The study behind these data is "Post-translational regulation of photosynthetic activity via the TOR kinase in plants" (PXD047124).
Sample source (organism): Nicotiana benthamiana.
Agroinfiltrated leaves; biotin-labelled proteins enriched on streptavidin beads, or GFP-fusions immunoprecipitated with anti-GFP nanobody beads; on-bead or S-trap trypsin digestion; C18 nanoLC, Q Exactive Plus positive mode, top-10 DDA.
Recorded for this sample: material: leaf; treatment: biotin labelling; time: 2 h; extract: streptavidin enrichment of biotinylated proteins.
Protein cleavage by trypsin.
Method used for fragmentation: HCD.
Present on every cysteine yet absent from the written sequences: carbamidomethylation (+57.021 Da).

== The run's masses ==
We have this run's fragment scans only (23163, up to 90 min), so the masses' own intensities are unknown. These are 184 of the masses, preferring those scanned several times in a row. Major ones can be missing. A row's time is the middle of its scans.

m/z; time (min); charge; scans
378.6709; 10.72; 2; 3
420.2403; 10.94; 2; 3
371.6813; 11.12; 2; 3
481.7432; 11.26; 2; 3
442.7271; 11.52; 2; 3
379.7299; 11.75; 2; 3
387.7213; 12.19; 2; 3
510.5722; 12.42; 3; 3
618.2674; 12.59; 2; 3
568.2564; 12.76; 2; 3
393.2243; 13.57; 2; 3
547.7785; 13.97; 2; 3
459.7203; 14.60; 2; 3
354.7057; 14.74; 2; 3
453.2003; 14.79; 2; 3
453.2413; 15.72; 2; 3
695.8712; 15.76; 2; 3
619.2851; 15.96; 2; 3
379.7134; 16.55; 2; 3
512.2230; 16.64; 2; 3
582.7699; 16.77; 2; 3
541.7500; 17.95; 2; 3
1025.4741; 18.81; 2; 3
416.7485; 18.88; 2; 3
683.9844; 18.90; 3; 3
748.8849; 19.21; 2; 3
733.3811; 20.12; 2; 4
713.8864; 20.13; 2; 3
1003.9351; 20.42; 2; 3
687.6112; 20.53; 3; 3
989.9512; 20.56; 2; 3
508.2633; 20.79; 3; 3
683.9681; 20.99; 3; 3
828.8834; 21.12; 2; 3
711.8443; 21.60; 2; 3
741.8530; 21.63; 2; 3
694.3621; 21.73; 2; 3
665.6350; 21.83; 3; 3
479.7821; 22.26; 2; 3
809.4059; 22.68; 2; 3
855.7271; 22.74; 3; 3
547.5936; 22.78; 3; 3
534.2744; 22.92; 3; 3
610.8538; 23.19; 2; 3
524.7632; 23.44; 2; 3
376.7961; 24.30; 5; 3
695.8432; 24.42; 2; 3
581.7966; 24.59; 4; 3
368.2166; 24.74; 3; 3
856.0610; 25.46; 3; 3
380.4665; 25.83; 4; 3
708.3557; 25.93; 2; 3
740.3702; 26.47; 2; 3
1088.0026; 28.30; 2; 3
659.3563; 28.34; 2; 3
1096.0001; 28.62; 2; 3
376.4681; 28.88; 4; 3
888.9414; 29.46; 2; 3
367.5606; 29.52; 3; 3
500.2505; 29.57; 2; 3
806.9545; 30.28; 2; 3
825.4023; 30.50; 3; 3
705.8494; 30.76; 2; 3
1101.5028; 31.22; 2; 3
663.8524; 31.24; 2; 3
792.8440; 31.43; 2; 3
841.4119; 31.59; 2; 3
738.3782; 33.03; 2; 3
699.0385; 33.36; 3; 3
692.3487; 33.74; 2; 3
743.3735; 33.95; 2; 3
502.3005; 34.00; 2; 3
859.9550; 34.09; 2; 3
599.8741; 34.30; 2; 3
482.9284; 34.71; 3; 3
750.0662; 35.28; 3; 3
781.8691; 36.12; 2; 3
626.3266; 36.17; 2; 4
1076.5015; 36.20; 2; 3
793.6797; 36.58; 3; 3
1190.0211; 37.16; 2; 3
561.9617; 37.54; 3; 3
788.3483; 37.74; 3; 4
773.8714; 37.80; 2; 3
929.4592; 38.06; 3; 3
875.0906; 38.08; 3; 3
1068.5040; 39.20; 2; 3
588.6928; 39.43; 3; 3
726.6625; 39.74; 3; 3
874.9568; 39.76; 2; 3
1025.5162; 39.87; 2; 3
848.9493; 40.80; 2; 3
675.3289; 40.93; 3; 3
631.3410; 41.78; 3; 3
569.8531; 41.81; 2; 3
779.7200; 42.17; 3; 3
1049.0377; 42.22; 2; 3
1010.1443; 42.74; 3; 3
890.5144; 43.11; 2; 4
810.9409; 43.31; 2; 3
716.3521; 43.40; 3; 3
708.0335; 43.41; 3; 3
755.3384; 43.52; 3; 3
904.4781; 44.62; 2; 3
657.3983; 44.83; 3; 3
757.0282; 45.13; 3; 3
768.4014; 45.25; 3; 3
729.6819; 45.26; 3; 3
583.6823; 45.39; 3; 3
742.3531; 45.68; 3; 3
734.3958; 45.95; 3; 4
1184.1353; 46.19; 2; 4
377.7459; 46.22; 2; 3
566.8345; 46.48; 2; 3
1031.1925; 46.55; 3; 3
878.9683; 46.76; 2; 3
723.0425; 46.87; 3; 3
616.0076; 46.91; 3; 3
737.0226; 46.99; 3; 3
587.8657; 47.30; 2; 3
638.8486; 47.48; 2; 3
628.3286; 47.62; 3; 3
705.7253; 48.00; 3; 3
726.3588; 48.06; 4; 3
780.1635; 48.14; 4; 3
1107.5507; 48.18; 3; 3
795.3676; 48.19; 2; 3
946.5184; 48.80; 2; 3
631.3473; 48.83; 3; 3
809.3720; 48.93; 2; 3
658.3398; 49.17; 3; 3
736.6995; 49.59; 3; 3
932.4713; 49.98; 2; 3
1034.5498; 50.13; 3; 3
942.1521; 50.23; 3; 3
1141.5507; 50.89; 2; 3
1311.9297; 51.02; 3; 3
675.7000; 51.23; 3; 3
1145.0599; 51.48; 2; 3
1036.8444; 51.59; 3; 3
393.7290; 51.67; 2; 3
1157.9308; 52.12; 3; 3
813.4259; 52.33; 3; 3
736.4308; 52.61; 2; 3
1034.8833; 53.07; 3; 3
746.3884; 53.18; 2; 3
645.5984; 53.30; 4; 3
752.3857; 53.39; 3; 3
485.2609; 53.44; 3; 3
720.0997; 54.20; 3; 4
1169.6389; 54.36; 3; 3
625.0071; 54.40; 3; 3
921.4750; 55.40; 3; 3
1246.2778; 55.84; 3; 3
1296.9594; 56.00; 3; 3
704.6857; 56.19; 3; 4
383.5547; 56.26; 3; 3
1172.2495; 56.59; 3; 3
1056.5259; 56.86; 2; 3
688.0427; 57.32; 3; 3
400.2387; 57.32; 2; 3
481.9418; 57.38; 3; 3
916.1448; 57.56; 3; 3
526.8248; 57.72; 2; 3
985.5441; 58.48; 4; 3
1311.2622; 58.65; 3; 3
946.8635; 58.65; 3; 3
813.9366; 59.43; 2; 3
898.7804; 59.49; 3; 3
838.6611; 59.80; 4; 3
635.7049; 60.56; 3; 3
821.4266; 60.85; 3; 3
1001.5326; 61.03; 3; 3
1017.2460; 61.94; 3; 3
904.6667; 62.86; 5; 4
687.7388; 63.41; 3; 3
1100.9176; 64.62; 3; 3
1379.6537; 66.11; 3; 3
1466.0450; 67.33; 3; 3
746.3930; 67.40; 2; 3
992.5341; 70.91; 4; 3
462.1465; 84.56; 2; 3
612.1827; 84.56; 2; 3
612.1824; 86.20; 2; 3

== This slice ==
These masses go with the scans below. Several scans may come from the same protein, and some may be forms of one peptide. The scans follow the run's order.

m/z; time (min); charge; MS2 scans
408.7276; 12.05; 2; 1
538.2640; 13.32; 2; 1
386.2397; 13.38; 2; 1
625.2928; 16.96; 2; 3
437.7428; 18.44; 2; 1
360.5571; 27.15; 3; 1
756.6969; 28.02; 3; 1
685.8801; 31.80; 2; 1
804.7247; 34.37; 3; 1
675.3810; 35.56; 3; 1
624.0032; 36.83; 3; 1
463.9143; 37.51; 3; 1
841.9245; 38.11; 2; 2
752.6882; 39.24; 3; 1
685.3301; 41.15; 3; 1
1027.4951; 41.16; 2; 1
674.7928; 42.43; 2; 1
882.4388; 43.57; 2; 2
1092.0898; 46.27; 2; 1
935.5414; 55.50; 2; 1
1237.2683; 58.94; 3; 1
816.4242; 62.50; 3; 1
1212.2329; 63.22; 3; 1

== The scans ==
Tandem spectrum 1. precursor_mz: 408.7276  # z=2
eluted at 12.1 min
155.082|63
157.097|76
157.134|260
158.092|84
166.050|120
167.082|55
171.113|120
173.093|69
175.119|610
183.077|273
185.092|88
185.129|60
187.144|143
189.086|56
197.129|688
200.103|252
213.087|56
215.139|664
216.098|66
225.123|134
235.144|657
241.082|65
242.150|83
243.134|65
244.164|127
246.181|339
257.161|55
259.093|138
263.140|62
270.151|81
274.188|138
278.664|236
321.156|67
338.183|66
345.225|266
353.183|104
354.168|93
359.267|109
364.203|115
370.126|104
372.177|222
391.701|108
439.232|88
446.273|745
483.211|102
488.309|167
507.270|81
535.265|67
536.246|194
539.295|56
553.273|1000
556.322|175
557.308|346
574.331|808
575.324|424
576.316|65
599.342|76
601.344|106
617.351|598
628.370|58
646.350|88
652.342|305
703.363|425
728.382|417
First choice: AQEELVK
Posterior probability: 0.95
Marked peaks: [(246.181, "y2"), (359.267, "y3"), (488.309, "y4"), (617.351, "y5"), (200.103, "b2"), (599.342, "y5-H2O"), (728.382, "y6-NH3"), (364.203, "y6-H2O 2+"), (183.077, "b2-NH3")]

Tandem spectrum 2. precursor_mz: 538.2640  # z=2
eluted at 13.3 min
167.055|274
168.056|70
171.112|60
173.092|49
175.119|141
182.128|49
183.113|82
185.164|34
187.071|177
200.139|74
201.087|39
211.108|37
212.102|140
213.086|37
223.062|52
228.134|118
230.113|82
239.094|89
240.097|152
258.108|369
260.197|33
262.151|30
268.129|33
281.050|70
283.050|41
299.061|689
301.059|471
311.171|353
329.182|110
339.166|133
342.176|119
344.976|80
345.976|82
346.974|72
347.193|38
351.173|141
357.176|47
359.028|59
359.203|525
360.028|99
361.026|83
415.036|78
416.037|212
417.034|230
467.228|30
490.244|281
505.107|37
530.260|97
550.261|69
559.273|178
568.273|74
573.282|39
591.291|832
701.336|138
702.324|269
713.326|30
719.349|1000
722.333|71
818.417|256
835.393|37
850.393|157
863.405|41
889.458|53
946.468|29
First choice: EGAVQTMPSR
Posterior probability: 0.99
Marked peaks: [(175.119, "y1"), (262.151, "y2"), (359.203, "y3"), (490.244, "y4"), (591.291, "y5"), (719.349, "y6"), (818.417, "y7"), (889.458, "y8"), (946.468, "y9"), (187.071, "b2"), (258.108, "b3"), (357.176, "b4"), (342.176, "y3-NH3"), (573.282, "y5-H2O"), (701.336, "y6-H2O"), (702.324, "y6-NH3"), (351.173, "y6-H2O 2+"), (240.097, "b3-H2O"), (339.166, "b4-H2O"), (467.228, "b5-H2O"), (568.273, "b6-H2O"), (230.113, "a3"), (329.182, "a4"), (171.112, "int. AV"), (200.139, "int. VQ-CO"), (228.134, "int. VQ")]

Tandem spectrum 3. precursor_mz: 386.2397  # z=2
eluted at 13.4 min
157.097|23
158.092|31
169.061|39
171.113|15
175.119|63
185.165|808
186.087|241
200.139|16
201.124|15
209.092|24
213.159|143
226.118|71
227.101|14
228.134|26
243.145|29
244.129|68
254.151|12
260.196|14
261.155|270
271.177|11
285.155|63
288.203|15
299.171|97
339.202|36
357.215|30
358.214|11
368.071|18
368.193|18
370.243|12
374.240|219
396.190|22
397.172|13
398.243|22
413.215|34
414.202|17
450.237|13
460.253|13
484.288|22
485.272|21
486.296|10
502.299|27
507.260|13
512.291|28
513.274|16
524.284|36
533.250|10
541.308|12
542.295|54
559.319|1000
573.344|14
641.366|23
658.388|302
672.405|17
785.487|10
First choice: LVGQLNK
Posterior probability: 0.98
Marked peaks: [(261.155, "y2"), (374.240, "y3"), (502.299, "y4"), (559.319, "y5"), (658.388, "y6"), (213.159, "b2"), (398.243, "b4"), (243.145, "y2-H2O"), (244.129, "y2-NH3"), (357.215, "y3-NH3"), (484.288, "y4-H2O"), (485.272, "y4-NH3"), (542.295, "y5-NH3"), (641.366, "y6-NH3"), (185.165, "a2"), (370.243, "a4"), (157.097, "int. VG"), (158.092, "int. GQ-CO"), (186.087, "int. GQ"), (200.139, "int. LN-CO"), (228.134, "int. LN"), (285.155, "int. VGQ"), (299.171, "int. GQL"), (413.215, "int. GQLN")]

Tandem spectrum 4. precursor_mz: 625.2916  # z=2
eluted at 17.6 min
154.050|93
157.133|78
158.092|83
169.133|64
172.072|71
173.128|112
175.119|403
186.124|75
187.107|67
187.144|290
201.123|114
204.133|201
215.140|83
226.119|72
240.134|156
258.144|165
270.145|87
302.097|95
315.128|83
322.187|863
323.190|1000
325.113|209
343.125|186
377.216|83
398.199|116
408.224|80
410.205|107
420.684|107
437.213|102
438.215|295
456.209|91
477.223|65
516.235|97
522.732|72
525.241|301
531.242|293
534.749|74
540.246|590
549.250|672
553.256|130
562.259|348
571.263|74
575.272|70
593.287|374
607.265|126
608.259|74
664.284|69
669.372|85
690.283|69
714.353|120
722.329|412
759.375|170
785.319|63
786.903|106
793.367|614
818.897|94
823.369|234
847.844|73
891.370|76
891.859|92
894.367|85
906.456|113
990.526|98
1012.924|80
First choice: no confident match

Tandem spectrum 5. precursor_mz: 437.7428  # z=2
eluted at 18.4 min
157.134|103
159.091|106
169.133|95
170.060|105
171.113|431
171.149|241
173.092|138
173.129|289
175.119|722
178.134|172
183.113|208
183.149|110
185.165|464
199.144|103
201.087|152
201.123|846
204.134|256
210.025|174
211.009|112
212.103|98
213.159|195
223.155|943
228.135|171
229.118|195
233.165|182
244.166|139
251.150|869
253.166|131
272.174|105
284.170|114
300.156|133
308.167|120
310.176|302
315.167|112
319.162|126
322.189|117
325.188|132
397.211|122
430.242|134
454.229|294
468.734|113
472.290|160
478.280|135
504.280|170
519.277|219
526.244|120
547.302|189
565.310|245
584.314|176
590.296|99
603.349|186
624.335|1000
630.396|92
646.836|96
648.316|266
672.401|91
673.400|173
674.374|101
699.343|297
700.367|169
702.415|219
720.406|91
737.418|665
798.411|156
First choice: HLGIGSYK
Posterior probability: 0.99
Marked peaks: [(310.176, "y2"), (397.211, "y3"), (454.229, "y4"), (624.335, "y6"), (737.418, "y7"), (251.150, "b2"), (478.280, "b5"), (565.310, "b6"), (547.302, "b6-H2O"), (223.155, "a2"), (228.135, "int. GIG"), (315.167, "int. GIGS")]

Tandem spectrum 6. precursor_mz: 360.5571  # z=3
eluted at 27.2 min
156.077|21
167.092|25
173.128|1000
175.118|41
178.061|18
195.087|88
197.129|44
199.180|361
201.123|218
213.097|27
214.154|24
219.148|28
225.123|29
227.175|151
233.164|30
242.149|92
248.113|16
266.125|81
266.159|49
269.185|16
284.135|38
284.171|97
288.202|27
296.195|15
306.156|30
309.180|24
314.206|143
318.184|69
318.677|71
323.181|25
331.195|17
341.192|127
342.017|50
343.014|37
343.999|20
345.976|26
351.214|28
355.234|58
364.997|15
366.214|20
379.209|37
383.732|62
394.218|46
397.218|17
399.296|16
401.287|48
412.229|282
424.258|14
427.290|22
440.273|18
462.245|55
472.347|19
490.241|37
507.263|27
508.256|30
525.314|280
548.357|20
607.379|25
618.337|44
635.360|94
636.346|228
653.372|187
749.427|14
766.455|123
First choice: SLLLQIAGHK
Posterior probability: 0.99
Marked peaks: [(284.171, "y2"), (341.192, "y3"), (412.229, "y4"), (525.314, "y5"), (653.372, "y6"), (766.455, "y7"), (383.732, "y7 2+"), (440.273, "y8 2+"), (201.123, "b2"), (314.206, "b3"), (427.290, "b4"), (266.159, "y2-H2O"), (323.181, "y3-H2O"), (394.218, "y4-H2O"), (636.346, "y6-NH3"), (318.677, "y6-NH3 2+"), (749.427, "y7-NH3"), (296.195, "b3-H2O"), (173.128, "a2"), (399.296, "a4"), (167.092, "int. GH-CO"), (195.087, "int. GH"), (199.180, "int. LL-CO"), (214.154, "int. LQ-CO"), (227.175, "int. LL"), (242.149, "int. LQ"), (266.125, "int. AGH"), (355.234, "int. LLQ"), (379.209, "int. IAGH")]

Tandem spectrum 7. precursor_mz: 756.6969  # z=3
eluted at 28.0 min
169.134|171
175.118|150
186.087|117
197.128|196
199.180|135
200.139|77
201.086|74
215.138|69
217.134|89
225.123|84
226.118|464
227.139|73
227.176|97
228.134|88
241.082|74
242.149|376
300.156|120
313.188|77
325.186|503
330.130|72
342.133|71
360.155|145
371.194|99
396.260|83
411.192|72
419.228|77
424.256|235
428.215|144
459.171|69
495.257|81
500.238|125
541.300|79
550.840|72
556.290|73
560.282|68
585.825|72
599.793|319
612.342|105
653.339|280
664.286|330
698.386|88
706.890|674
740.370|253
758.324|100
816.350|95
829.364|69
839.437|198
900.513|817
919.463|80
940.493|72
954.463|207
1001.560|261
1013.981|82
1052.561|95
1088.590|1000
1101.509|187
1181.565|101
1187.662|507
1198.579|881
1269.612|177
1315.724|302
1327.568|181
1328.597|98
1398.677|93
First choice: IQADIAEEEAPFDVSPHSANK
Posterior probability: 0.99
Marked peaks: [(419.228, "y4"), (556.290, "y5"), (653.339, "y6"), (740.370, "y7"), (839.437, "y8"), (954.463, "y9"), (1198.579, "y11"), (599.793, "y11 2+"), (1269.612, "y12"), (1398.677, "y13"), (1013.981, "y19 2+"), (242.149, "b2"), (313.188, "b3"), (428.215, "b4"), (541.300, "b5"), (612.342, "b6"), (1181.565, "y11-NH3"), (225.123, "b2-NH3"), (411.192, "b4-NH3"), (300.156, "int. ADI"), (330.130, "int. AEE"), (360.155, "int. PFD"), (371.194, "int. ADIA"), (459.171, "int. AEEE")]

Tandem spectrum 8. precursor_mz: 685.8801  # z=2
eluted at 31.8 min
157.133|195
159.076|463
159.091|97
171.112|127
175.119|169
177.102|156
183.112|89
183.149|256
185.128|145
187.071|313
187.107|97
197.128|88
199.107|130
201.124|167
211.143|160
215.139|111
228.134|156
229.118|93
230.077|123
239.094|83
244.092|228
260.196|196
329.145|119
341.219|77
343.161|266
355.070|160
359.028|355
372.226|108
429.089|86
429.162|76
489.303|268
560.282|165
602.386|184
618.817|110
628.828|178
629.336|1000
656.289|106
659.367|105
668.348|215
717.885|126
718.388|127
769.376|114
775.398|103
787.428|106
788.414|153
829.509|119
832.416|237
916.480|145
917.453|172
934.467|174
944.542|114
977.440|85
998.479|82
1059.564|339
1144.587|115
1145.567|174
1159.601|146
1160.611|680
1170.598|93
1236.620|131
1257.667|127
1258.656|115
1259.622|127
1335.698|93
First choice: LPTDDNLLTQIK
Posterior probability: 0.99
Marked peaks: [(260.196, "y2"), (489.303, "y4"), (602.386, "y5"), (829.509, "y7"), (944.542, "y8"), (1059.564, "y9"), (1160.611, "y10"), (1257.667, "y11"), (629.336, "y11 2+"), (211.143, "b2"), (656.289, "b6"), (769.376, "b7"), (183.149, "a2"), (341.219, "int. NLL"), (343.161, "int. DNL"), (429.162, "int. PTDD")]

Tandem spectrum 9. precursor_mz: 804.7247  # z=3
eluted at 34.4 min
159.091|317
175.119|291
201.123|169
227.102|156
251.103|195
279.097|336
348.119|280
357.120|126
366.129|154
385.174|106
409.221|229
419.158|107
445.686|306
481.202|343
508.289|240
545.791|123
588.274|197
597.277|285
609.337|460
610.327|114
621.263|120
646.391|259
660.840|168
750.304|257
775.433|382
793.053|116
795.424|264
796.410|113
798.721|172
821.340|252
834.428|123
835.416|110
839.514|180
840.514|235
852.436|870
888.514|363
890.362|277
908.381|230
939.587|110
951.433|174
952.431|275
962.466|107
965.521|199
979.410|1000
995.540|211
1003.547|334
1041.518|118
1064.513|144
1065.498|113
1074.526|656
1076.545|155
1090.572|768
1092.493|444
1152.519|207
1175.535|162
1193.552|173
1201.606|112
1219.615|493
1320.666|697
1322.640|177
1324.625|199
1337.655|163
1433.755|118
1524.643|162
First choice: RDFSDEASALTESDIEETLRK
Posterior probability: 0.99
Marked peaks: [(646.391, "y5"), (775.433, "y6"), (888.514, "y7"), (1003.547, "y8"), (1090.572, "y9"), (545.791, "y9 2+"), (1219.615, "y10"), (1320.666, "y11"), (660.840, "y11 2+"), (1433.755, "y12"), (796.410, "y14 2+"), (621.263, "b5"), (750.304, "b6"), (821.340, "b7"), (908.381, "b8"), (979.410, "b9"), (1092.493, "b10"), (1193.552, "b11"), (597.277, "b11 2+"), (1524.643, "b14"), (1201.606, "y10-H2O"), (890.362, "b8-H2O"), (445.686, "b8-H2O 2+"), (481.202, "b9-H2O 2+"), (1175.535, "b11-H2O"), (588.274, "b11-H2O 2+"), (798.721, "p-H2O 3+")]

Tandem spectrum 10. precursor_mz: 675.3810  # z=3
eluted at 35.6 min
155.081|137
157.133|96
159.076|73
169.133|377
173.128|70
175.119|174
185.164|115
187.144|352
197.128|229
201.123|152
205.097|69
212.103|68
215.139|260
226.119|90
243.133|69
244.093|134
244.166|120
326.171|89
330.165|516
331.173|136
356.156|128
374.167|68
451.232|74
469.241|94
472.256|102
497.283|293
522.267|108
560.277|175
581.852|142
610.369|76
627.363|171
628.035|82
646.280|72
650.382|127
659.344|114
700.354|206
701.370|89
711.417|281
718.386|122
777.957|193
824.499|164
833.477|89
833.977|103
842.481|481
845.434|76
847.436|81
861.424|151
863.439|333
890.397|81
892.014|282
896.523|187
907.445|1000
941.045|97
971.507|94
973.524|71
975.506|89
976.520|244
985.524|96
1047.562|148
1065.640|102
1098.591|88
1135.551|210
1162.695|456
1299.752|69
First choice: GSPVEGVVHPGALITLPQPR
Posterior probability: 0.99
Marked peaks: [(175.119, "y1"), (497.283, "y4"), (610.369, "y5"), (711.417, "y6"), (824.499, "y7"), (1065.640, "y10"), (1162.695, "y11"), (581.852, "y11 2+"), (1299.752, "y12"), (650.382, "y12 2+"), (777.957, "y15 2+"), (842.481, "y16 2+"), (892.014, "y17 2+"), (627.363, "y18 3+"), (833.477, "y16-H2O 2+"), (226.119, "int. PGA"), (326.171, "int. PVE"), (833.977, "y16-H2O 2+ isotope")]

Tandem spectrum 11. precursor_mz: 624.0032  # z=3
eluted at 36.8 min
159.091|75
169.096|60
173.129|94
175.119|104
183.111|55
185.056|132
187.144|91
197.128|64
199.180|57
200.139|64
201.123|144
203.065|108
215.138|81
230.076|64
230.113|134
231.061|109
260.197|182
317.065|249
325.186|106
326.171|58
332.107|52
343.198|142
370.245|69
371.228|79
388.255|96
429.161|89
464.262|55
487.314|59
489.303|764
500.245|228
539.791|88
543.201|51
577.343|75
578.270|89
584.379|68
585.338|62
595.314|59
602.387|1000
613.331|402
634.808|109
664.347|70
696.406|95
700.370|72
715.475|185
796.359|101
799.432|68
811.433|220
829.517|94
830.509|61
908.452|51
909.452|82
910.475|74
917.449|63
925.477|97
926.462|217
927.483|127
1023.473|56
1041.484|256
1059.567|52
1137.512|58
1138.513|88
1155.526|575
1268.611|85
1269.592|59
Relative to scan 8, this peptide measures about 499.24 Da heavier. Recurring here: scan 8's y2, y4, y5, y7 and y9. Moved by the same mass: that scan's b6 to 1155.526 (b10 here), b7 to 1268.611 (b11 here).
First choice: DDLRLPTDDNLLTQIK
Posterior probability: 0.99
Marked peaks: [(260.197, "y2"), (388.255, "y3"), (489.303, "y4"), (602.387, "y5"), (715.475, "y6"), (829.517, "y7"), (1059.567, "y9"), (231.061, "b2"), (500.245, "b4"), (613.331, "b5"), (811.433, "b7"), (926.462, "b8"), (1041.484, "b9"), (1155.526, "b10"), (578.270, "b10 2+"), (1268.611, "b11"), (634.808, "b11 2+"), (370.245, "y3-H2O"), (371.228, "y3-NH3"), (584.379, "y5-H2O"), (464.262, "y8-NH3 2+"), (595.314, "b5-H2O"), (908.452, "b8-H2O"), (1023.473, "b9-H2O"), (1137.512, "b10-H2O"), (203.065, "a2"), (585.338, "a5"), (187.144, "int. LT-CO"), (197.128, "int. LT-H2O"), (215.138, "int. LT"), (230.076, "int. DN"), (230.113, "int. TQ"), (325.186, "int. LTQ-H2O"), (332.107, "int. TDD"), (343.198, "int. LTQ"), (429.161, "int. PTDD"), (543.201, "int. PTDDN")]

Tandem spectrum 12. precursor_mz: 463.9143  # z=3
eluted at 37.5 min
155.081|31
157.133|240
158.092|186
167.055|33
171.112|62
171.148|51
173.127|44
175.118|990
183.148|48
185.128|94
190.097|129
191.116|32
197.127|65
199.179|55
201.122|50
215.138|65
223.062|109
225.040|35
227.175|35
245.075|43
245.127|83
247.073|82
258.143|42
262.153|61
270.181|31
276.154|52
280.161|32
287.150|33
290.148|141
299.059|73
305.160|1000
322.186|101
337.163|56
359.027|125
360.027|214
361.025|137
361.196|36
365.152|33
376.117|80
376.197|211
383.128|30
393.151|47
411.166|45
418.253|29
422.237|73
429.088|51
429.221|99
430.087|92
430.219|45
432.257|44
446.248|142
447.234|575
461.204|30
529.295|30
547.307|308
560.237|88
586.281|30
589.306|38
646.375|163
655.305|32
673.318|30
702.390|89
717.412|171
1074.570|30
First choice: ALMDEIAVVATEK
Posterior probability: 0.99
Marked peaks: [(276.154, "y2"), (547.307, "y5"), (646.375, "y6"), (717.412, "y7"), (1074.570, "y10"), (185.128, "b2"), (560.237, "b5"), (673.318, "b6"), (258.143, "y2-H2O"), (529.295, "y5-H2O"), (655.305, "b6-H2O"), (157.133, "a2")]

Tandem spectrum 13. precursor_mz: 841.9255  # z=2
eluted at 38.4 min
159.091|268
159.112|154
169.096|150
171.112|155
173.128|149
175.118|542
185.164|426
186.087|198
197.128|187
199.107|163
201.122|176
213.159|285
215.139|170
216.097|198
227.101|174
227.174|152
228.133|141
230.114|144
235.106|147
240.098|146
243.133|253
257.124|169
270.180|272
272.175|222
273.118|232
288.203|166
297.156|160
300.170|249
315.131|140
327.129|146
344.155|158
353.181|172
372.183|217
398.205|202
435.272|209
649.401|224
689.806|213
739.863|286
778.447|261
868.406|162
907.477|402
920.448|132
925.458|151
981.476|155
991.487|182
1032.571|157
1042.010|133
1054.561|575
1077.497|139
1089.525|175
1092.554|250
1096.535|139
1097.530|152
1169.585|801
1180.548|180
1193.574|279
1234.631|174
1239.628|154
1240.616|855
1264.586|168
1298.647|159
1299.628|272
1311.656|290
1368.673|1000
First choice: VSQGAADFEETLFIR
Posterior probability: 0.99
Marked peaks: [(175.118, "y1"), (288.203, "y2"), (435.272, "y3"), (649.401, "y5"), (778.447, "y6"), (907.477, "y7"), (1054.561, "y8"), (1169.585, "y9"), (1240.616, "y10"), (1311.656, "y11"), (1368.673, "y12"), (372.183, "b4"), (739.863, "y13-H2O 2+"), (169.096, "b2-H2O"), (297.156, "b3-H2O"), (159.112, "a2"), (186.087, "int. QG"), (197.128, "int. TL-H2O"), (215.139, "int. TL"), (216.097, "int. SQ"), (257.124, "int. QGA"), (273.118, "int. SQG"), (315.131, "int. GAAD"), (344.155, "int. SQGA")]

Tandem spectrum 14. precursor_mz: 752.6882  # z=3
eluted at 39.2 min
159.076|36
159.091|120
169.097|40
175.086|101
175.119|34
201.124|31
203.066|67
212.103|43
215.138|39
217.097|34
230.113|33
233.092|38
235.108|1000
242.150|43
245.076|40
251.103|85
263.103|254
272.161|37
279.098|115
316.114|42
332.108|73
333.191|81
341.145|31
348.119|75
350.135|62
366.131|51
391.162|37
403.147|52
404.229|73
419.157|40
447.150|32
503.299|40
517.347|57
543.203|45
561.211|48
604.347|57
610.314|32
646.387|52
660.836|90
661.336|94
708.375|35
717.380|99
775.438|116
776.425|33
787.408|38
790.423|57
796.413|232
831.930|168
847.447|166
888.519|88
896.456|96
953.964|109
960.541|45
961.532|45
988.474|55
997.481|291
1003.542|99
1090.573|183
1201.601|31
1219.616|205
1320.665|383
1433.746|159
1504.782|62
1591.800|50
Compared with scan 9, the neutral mass is about 156.11 Da lighter. Recurring here: scan 9's y7, y8, y9, y10, y11, y11 2+, y12 and y14 2+.
First choice: DFSDEASALTESDIEETLRK
Posterior probability: 0.99
Marked peaks: [(517.347, "y4"), (646.387, "y5"), (775.438, "y6"), (888.519, "y7"), (1003.542, "y8"), (1090.573, "y9"), (1219.616, "y10"), (610.314, "y10 2+"), (1320.665, "y11"), (660.836, "y11 2+"), (1433.746, "y12"), (717.380, "y12 2+"), (1504.782, "y13"), (796.413, "y14 2+"), (831.930, "y15 2+"), (896.456, "y16 2+"), (953.964, "y17 2+"), (997.481, "y18 2+"), (263.103, "b2"), (350.135, "b3"), (1201.601, "y10-H2O"), (708.375, "y12-H2O 2+"), (787.408, "y14-H2O 2+"), (988.474, "y18-H2O 2+"), (447.150, "b4-H2O"), (235.108, "a2"), (159.076, "int. AS"), (203.066, "int. SD"), (212.103, "int. ASA-H2O"), (215.138, "int. LT"), (230.113, "int. ASA"), (245.076, "int. DE"), (272.161, "int. SAL"), (316.114, "int. DEA"), (332.108, "int. SDE"), (403.147, "int. SDEA"), (661.336, "y11 2+ isotope")]

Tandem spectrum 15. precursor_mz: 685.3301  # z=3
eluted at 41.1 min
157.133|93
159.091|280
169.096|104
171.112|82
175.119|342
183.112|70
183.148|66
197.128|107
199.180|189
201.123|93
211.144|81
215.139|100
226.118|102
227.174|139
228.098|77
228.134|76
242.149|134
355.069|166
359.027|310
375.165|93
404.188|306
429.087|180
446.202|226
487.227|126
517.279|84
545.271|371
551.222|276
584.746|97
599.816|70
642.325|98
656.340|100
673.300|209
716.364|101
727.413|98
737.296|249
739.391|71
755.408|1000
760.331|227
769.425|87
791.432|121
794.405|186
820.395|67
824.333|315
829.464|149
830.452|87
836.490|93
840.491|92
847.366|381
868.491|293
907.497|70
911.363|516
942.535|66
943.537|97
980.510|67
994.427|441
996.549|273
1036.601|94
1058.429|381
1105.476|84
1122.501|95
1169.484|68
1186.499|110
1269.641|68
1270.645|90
First choice: VPYNAPLIQFSSWM(ox)GGDR
Posterior probability: 0.99
Marked peaks: [(175.119, "y1"), (404.188, "y4"), (551.222, "y5"), (737.296, "y6"), (824.333, "y7"), (911.363, "y8"), (1058.429, "y9"), (1186.499, "y10"), (197.128, "b2"), (545.271, "b5"), (642.325, "b6"), (755.408, "b7"), (868.491, "b8"), (996.549, "b9"), (487.227, "y5-CH4SO"), (673.300, "y6-CH4SO"), (760.331, "y7-CH4SO"), (847.366, "y8-CH4SO"), (584.746, "y10-H2O 2+"), (517.279, "a5"), (727.413, "a7"), (840.491, "a8"), (169.096, "int. AP"), (183.148, "int. PL-CO"), (199.180, "int. LI-CO"), (211.144, "int. PL"), (227.174, "int. LI"), (242.149, "int. IQ"), (375.165, "int. PYN"), (446.202, "int. PYNA"), (656.340, "int. PYNAPL"), (159.091, "immonium W")]

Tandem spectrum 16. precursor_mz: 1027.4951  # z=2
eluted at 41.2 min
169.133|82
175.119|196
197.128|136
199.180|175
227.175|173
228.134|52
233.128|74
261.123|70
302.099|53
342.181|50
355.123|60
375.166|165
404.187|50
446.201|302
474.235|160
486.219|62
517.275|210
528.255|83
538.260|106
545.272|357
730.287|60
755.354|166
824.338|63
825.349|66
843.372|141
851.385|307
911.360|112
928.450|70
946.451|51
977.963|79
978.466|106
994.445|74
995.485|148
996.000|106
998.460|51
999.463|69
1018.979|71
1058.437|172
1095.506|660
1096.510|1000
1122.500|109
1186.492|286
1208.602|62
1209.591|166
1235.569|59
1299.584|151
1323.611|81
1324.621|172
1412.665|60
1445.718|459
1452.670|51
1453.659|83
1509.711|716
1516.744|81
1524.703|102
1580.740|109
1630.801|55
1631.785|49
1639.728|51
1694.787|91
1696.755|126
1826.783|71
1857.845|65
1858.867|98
The same neutral mass as scan 15, at another charge and at about the same time. Recurring here: that scan's b2, b5, y1, y4, y7, y8, y9 and y10.
First choice: VPYNAPLIQFSSWM(ox)GGDR
Posterior probability: 0.99
Marked peaks: [(175.119, "y1"), (404.187, "y4"), (824.338, "y7"), (911.360, "y8"), (1058.437, "y9"), (1186.492, "y10"), (1299.584, "y11"), (1412.665, "y12"), (1509.711, "y13"), (755.354, "y13 2+"), (1580.740, "y14"), (1694.787, "y15"), (1857.845, "y16"), (977.963, "y17 2+"), (197.128, "b2"), (474.235, "b4"), (545.272, "b5"), (1122.500, "y10-CH4SO"), (1445.718, "y13-CH4SO"), (1516.744, "y14-CH4SO"), (1630.801, "y15-CH4SO"), (342.181, "b3-H2O"), (528.255, "b5-NH3"), (169.133, "a2"), (517.275, "a5"), (1018.979, "p-NH3 2+"), (375.166, "int. PYN"), (446.201, "int. PYNA"), (978.466, "y17 2+ isotope")]
Looks chimeric with: ILEGDAEDLPFPTDTFDR, 2+, precursor 1025.98. Ions: b2 227.175, y4 538.260, b8 843.372, y7 851.385, y8 998.460, y9 1095.506, y10 1208.602, y11 1323.611, y12 1452.670

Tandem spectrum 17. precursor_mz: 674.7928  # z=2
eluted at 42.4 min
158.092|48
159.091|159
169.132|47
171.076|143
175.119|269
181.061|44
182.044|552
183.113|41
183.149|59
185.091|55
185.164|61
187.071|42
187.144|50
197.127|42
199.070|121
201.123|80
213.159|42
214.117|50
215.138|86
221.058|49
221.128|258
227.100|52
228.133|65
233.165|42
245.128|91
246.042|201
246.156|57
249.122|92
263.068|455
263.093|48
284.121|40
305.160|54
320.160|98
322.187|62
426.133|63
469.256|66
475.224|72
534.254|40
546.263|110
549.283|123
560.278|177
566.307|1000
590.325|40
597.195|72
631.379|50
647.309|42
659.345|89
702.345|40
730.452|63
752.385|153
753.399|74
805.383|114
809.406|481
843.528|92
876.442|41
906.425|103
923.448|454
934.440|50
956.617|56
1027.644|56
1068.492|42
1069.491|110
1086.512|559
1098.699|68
First choice: DM(ox)YNGWPFFR
Posterior probability: 0.99
Marked peaks: [(175.119, "y1"), (322.187, "y2"), (469.256, "y3"), (566.307, "y4"), (752.385, "y5"), (809.406, "y6"), (923.448, "y7"), (1086.512, "y8"), (263.068, "b2"), (426.133, "b3"), (597.195, "b5"), (158.092, "y1-NH3"), (305.160, "y2-NH3"), (549.283, "y4-NH3"), (906.425, "y7-NH3"), (1069.491, "y8-NH3"), (199.070, "b2-CH4SO"), (245.128, "int. PF"), (159.091, "immonium W")]

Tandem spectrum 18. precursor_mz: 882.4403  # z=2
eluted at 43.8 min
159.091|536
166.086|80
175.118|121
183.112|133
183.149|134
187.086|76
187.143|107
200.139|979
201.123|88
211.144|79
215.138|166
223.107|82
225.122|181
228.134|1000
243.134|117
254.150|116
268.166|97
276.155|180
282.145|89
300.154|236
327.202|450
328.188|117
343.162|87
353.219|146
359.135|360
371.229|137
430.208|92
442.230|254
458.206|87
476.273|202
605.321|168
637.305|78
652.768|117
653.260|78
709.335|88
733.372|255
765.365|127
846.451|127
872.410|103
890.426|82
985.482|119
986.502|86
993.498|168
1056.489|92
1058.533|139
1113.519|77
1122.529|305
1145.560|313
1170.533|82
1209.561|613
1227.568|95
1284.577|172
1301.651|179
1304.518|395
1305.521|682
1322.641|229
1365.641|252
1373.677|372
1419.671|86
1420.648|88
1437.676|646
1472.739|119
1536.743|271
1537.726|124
First choice: NLVDLSEM(ox)IQESIEK
Posterior probability: 0.99
Marked peaks: [(276.155, "y2"), (476.273, "y4"), (605.321, "y5"), (733.372, "y6"), (846.451, "y7"), (993.498, "y8"), (1122.529, "y9"), (1209.561, "y10"), (1322.641, "y11"), (1437.676, "y12"), (1536.743, "y13"), (228.134, "b2"), (327.202, "b3"), (442.230, "b4"), (371.229, "y3-H2O"), (1058.533, "y9-CH4SO"), (1145.560, "y10-CH4SO"), (1373.677, "y12-CH4SO"), (1419.671, "y12-H2O"), (1420.648, "y12-NH3"), (1472.739, "y13-CH4SO"), (200.139, "a2"), (183.112, "int. LS-H2O"), (201.123, "int. LS"), (215.138, "int. IE-CO"), (225.122, "int. IE-H2O"), (243.134, "int. IE"), (328.188, "int. LVD")]

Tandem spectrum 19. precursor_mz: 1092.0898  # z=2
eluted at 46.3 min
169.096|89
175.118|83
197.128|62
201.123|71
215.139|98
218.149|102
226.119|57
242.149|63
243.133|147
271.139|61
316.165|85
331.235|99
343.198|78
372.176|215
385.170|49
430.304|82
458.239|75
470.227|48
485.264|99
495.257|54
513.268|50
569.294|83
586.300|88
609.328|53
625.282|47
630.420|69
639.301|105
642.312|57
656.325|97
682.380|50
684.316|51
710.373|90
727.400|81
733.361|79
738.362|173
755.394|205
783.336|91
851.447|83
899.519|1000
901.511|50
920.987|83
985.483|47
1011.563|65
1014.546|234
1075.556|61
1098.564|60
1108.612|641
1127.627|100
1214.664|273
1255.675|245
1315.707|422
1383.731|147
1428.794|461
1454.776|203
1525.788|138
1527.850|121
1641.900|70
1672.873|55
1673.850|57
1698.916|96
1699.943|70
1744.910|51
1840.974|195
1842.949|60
First choice: LEELGNVLTSLDPGDSIVIAK
Posterior probability: 0.99
Marked peaks: [(218.149, "y2"), (331.235, "y3"), (430.304, "y4"), (630.420, "y6"), (899.519, "y9"), (1014.546, "y10"), (1127.627, "y11"), (1214.664, "y12"), (1315.707, "y13"), (1428.794, "y14"), (1527.850, "y15"), (1641.900, "y16"), (1698.916, "y17"), (243.133, "b2"), (372.176, "b3"), (485.264, "b4"), (656.325, "b6"), (755.394, "b7"), (201.123, "y2-NH3"), (639.301, "b6-NH3"), (738.362, "b7-NH3"), (851.447, "b8-NH3"), (215.139, "a2"), (727.400, "a7"), (271.139, "int. GNV"), (470.227, "int. PGDSI"), (569.294, "int. PGDSIV")]

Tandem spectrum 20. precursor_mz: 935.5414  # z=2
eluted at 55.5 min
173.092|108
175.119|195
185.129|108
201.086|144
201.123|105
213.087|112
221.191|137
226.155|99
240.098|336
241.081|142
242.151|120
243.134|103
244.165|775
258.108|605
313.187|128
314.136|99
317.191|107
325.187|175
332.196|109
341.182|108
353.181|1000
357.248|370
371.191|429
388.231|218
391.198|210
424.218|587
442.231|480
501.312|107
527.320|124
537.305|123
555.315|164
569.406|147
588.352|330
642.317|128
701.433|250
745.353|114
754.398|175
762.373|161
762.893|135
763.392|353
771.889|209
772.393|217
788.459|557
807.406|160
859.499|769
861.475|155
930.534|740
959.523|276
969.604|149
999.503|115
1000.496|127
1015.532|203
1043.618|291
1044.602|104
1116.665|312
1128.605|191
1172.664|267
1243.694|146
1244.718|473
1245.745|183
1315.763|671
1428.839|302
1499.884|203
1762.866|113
First choice: EQLAIAQFAESLLVIPK
Posterior probability: 0.99
Marked peaks: [(244.165, "y2"), (357.248, "y3"), (569.406, "y5"), (969.604, "y9"), (1116.665, "y10"), (1244.718, "y11"), (1315.763, "y12"), (1428.839, "y13"), (1499.884, "y14"), (258.108, "b2"), (371.191, "b3"), (442.231, "b4"), (555.315, "b5"), (754.398, "b7"), (226.155, "y2-H2O"), (240.098, "b2-H2O"), (241.081, "b2-NH3"), (353.181, "b3-H2O"), (424.218, "b4-H2O"), (537.305, "b5-H2O"), (527.320, "a5"), (173.092, "int. AE-CO"), (185.129, "int. LA"), (201.086, "int. AE"), (201.123, "int. SL"), (242.151, "int. QL"), (313.187, "int. QLA")]
Looks chimeric with: YGVAVGNTPGVLTETTAELAASLSLAAAR, 3+, precursor 935.17. Ions: y1 175.119, y3 317.191, y4 388.231, b4 391.198, y5 501.312, y7 701.433, b8 762.373, y8 788.459, y9 859.499, y10 930.534, y11 1043.618, b12 1128.605, y12 1172.664, y13 1243.694

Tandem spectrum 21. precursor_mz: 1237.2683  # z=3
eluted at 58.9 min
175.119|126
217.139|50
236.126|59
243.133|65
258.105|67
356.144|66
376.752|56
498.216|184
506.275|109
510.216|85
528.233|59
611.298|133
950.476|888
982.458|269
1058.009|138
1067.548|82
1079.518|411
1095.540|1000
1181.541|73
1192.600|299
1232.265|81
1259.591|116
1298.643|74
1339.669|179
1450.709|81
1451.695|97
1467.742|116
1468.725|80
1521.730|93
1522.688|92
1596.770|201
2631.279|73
First choice: (pyro)-QLLAHGYSEIPEEATYTNIEQFLEPLELCYR
Posterior probability: 0.90
Marked peaks: [(175.119, "y1"), (498.216, "y3"), (611.298, "y4"), (950.476, "y7"), (1079.518, "y8"), (1339.669, "y10"), (1467.742, "y11"), (1596.770, "y12"), (982.458, "b9"), (1095.540, "b10"), (1192.600, "b11"), (1521.730, "b14"), (1259.591, "b22 2+"), (2631.279, "b23"), (1067.548, "a10"), (243.133, "int. EI"), (356.144, "int. PEE"), (528.233, "int. PEEAT")]

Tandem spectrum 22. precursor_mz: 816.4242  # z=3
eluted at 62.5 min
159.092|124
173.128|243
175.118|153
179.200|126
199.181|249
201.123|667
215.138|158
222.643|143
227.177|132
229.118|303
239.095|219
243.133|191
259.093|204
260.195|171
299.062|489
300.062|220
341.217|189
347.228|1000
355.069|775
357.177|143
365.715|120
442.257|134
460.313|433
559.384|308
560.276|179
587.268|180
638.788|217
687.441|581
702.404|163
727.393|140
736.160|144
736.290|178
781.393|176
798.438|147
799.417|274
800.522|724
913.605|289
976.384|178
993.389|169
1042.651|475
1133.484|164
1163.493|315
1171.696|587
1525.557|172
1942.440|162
First choice: DLQSADM(ox)SEVAIEELLQVLSLK
Posterior probability: 0.99
Marked peaks: [(260.195, "y2"), (347.228, "y3"), (460.313, "y4"), (559.384, "y5"), (687.441, "y6"), (800.522, "y7"), (913.605, "y8"), (1042.651, "y9"), (1171.696, "y10"), (229.118, "b2"), (357.177, "b3"), (993.389, "b9"), (1163.493, "b11"), (201.123, "a2"), (199.181, "int. LL-CO"), (215.138, "int. IE-CO"), (227.177, "int. LL"), (243.133, "int. IE"), (259.093, "int. EE"), (341.217, "int. LQV")]

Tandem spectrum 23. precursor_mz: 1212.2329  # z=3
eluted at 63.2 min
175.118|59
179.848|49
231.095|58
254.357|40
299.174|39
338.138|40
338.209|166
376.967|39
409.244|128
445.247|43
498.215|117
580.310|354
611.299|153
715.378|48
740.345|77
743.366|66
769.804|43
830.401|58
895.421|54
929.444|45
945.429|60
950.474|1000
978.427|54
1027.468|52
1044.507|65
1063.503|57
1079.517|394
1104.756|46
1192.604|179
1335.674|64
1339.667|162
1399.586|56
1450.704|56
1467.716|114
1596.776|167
First choice: (pyro)-QLLANGYSDVSEESTFTNVEQFLEPLELCYR
Posterior probability: 0.99
Marked peaks: [(175.118, "y1"), (498.215, "y3"), (611.299, "y4"), (740.345, "y5"), (950.474, "y7"), (1079.517, "y8"), (1192.604, "y9"), (1339.667, "y10"), (1467.716, "y11"), (1596.776, "y12"), (338.209, "b3"), (409.244, "b4"), (580.310, "b6"), (743.366, "b7"), (830.401, "b8"), (945.429, "b9"), (1044.507, "b10"), (1450.704, "y11-NH3"), (1027.468, "b10-NH3"), (715.378, "a7")]

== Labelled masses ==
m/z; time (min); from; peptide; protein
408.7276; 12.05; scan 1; AQEELVK; a variant or close relative of Phosphoenolpyruvate carboxylase (A0A1S4D398)
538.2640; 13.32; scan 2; EGAVQTMPSR; Uncharacterized protein LOC104235495 (A0A1U7XM61)
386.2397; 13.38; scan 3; LVGQLNK; Phosphoenolpyruvate carboxylase (A0A1S4D398)
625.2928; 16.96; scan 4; unknown; -
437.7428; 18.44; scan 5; HLGIGSYK; Phosphoenolpyruvate carboxylase (A0A1S4D398)
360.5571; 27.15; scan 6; SLLLQIAGHK; a variant or close relative of Phosphoenolpyruvate carboxylase (A0A1S4D398)
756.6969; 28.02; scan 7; IQADIAEEEAPFDVSPHSANK; a variant or close relative of Uncharacterized protein LOC104235495 (A0A1U7XM61)
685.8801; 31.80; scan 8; LPTDDNLLTQIK; Eukaryotic translation initiation factor 5A (A0A1U7XB63)
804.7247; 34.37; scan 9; RDFSDEASALTESDIEETLRK; Phosphoenolpyruvate carboxylase (A0A1S4D398)
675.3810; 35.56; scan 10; GSPVEGVVHPGALITLPQPR; Nuclear pore complex protein NUP35 (A0A1U7YDM3)
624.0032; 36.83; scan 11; DDLRLPTDDNLLTQIK; Eukaryotic translation initiation factor 5A (A0A1U7XB63)
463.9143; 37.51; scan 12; ALMDEIAVVATEK; a variant or close relative of Phosphoenolpyruvate carboxylase (A0A1S4D398)
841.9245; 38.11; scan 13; VSQGAADFEETLFIR; Uncharacterized protein LOC104235495 (A0A1U7XM61)
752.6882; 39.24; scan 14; DFSDEASALTESDIEETLRK; Phosphoenolpyruvate carboxylase (A0A1S4D398)
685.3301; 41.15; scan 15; VPYNAPLIQFSSWM(ox)GGDR; Phosphoenolpyruvate carboxylase (A0A1S4D398)
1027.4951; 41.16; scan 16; VPYNAPLIQFSSWM(ox)GGDR; Phosphoenolpyruvate carboxylase (A0A1S4D398)
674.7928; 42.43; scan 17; DM(ox)YNGWPFFR; Phosphoenolpyruvate carboxylase (A0A1S4D398)
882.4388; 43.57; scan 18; NLVDLSEM(ox)IQESIEK; Uncharacterized protein LOC104235495 (A0A1U7XM61)
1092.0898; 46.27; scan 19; LEELGNVLTSLDPGDSIVIAK; a variant or close relative of Phosphoenolpyruvate carboxylase (A0A1S4D398)
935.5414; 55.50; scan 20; EQLAIAQFAESLLVIPK; T-complex protein 1 subunit alpha (A0A1U7US57)
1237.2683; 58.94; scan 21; (pyro)-QLLAHGYSEIPEEATYTNIEQFLEPLELCYR; a variant or close relative of Phosphoenolpyruvate carboxylase (A0A1S4D398)
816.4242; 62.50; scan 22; DLQSADM(ox)SEVAIEELLQVLSLK; histidine--tRNA ligase (A0A1U7VDI2)
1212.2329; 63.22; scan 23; (pyro)-QLLANGYSDVSEESTFTNVEQFLEPLELCYR; Phosphoenolpyruvate carboxylase (A0A1S4D398)

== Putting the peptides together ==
- Scans 1, 3, 5, 6, 9, 12, 14, 15, 16, 17, 19, 21 and 23: 12 peptides of Phosphoenolpyruvate carboxylase (LOC107825450, A0A1S4D398, Nicotiana tabacum) or of its close relatives.
- Scans 2, 7, 13 and 18: 4 peptides of Uncharacterized protein LOC104235495 (LOC104235495, A0A1U7XM61, Nicotiana sylvestris) or of its close relatives.
- Scans 8 and 11: 2 peptides of Eukaryotic translation initiation factor 5A (LOC104234937, A0A1U7XB63, Nicotiana sylvestris). These scans cover residues 113-128 of its 159 residues.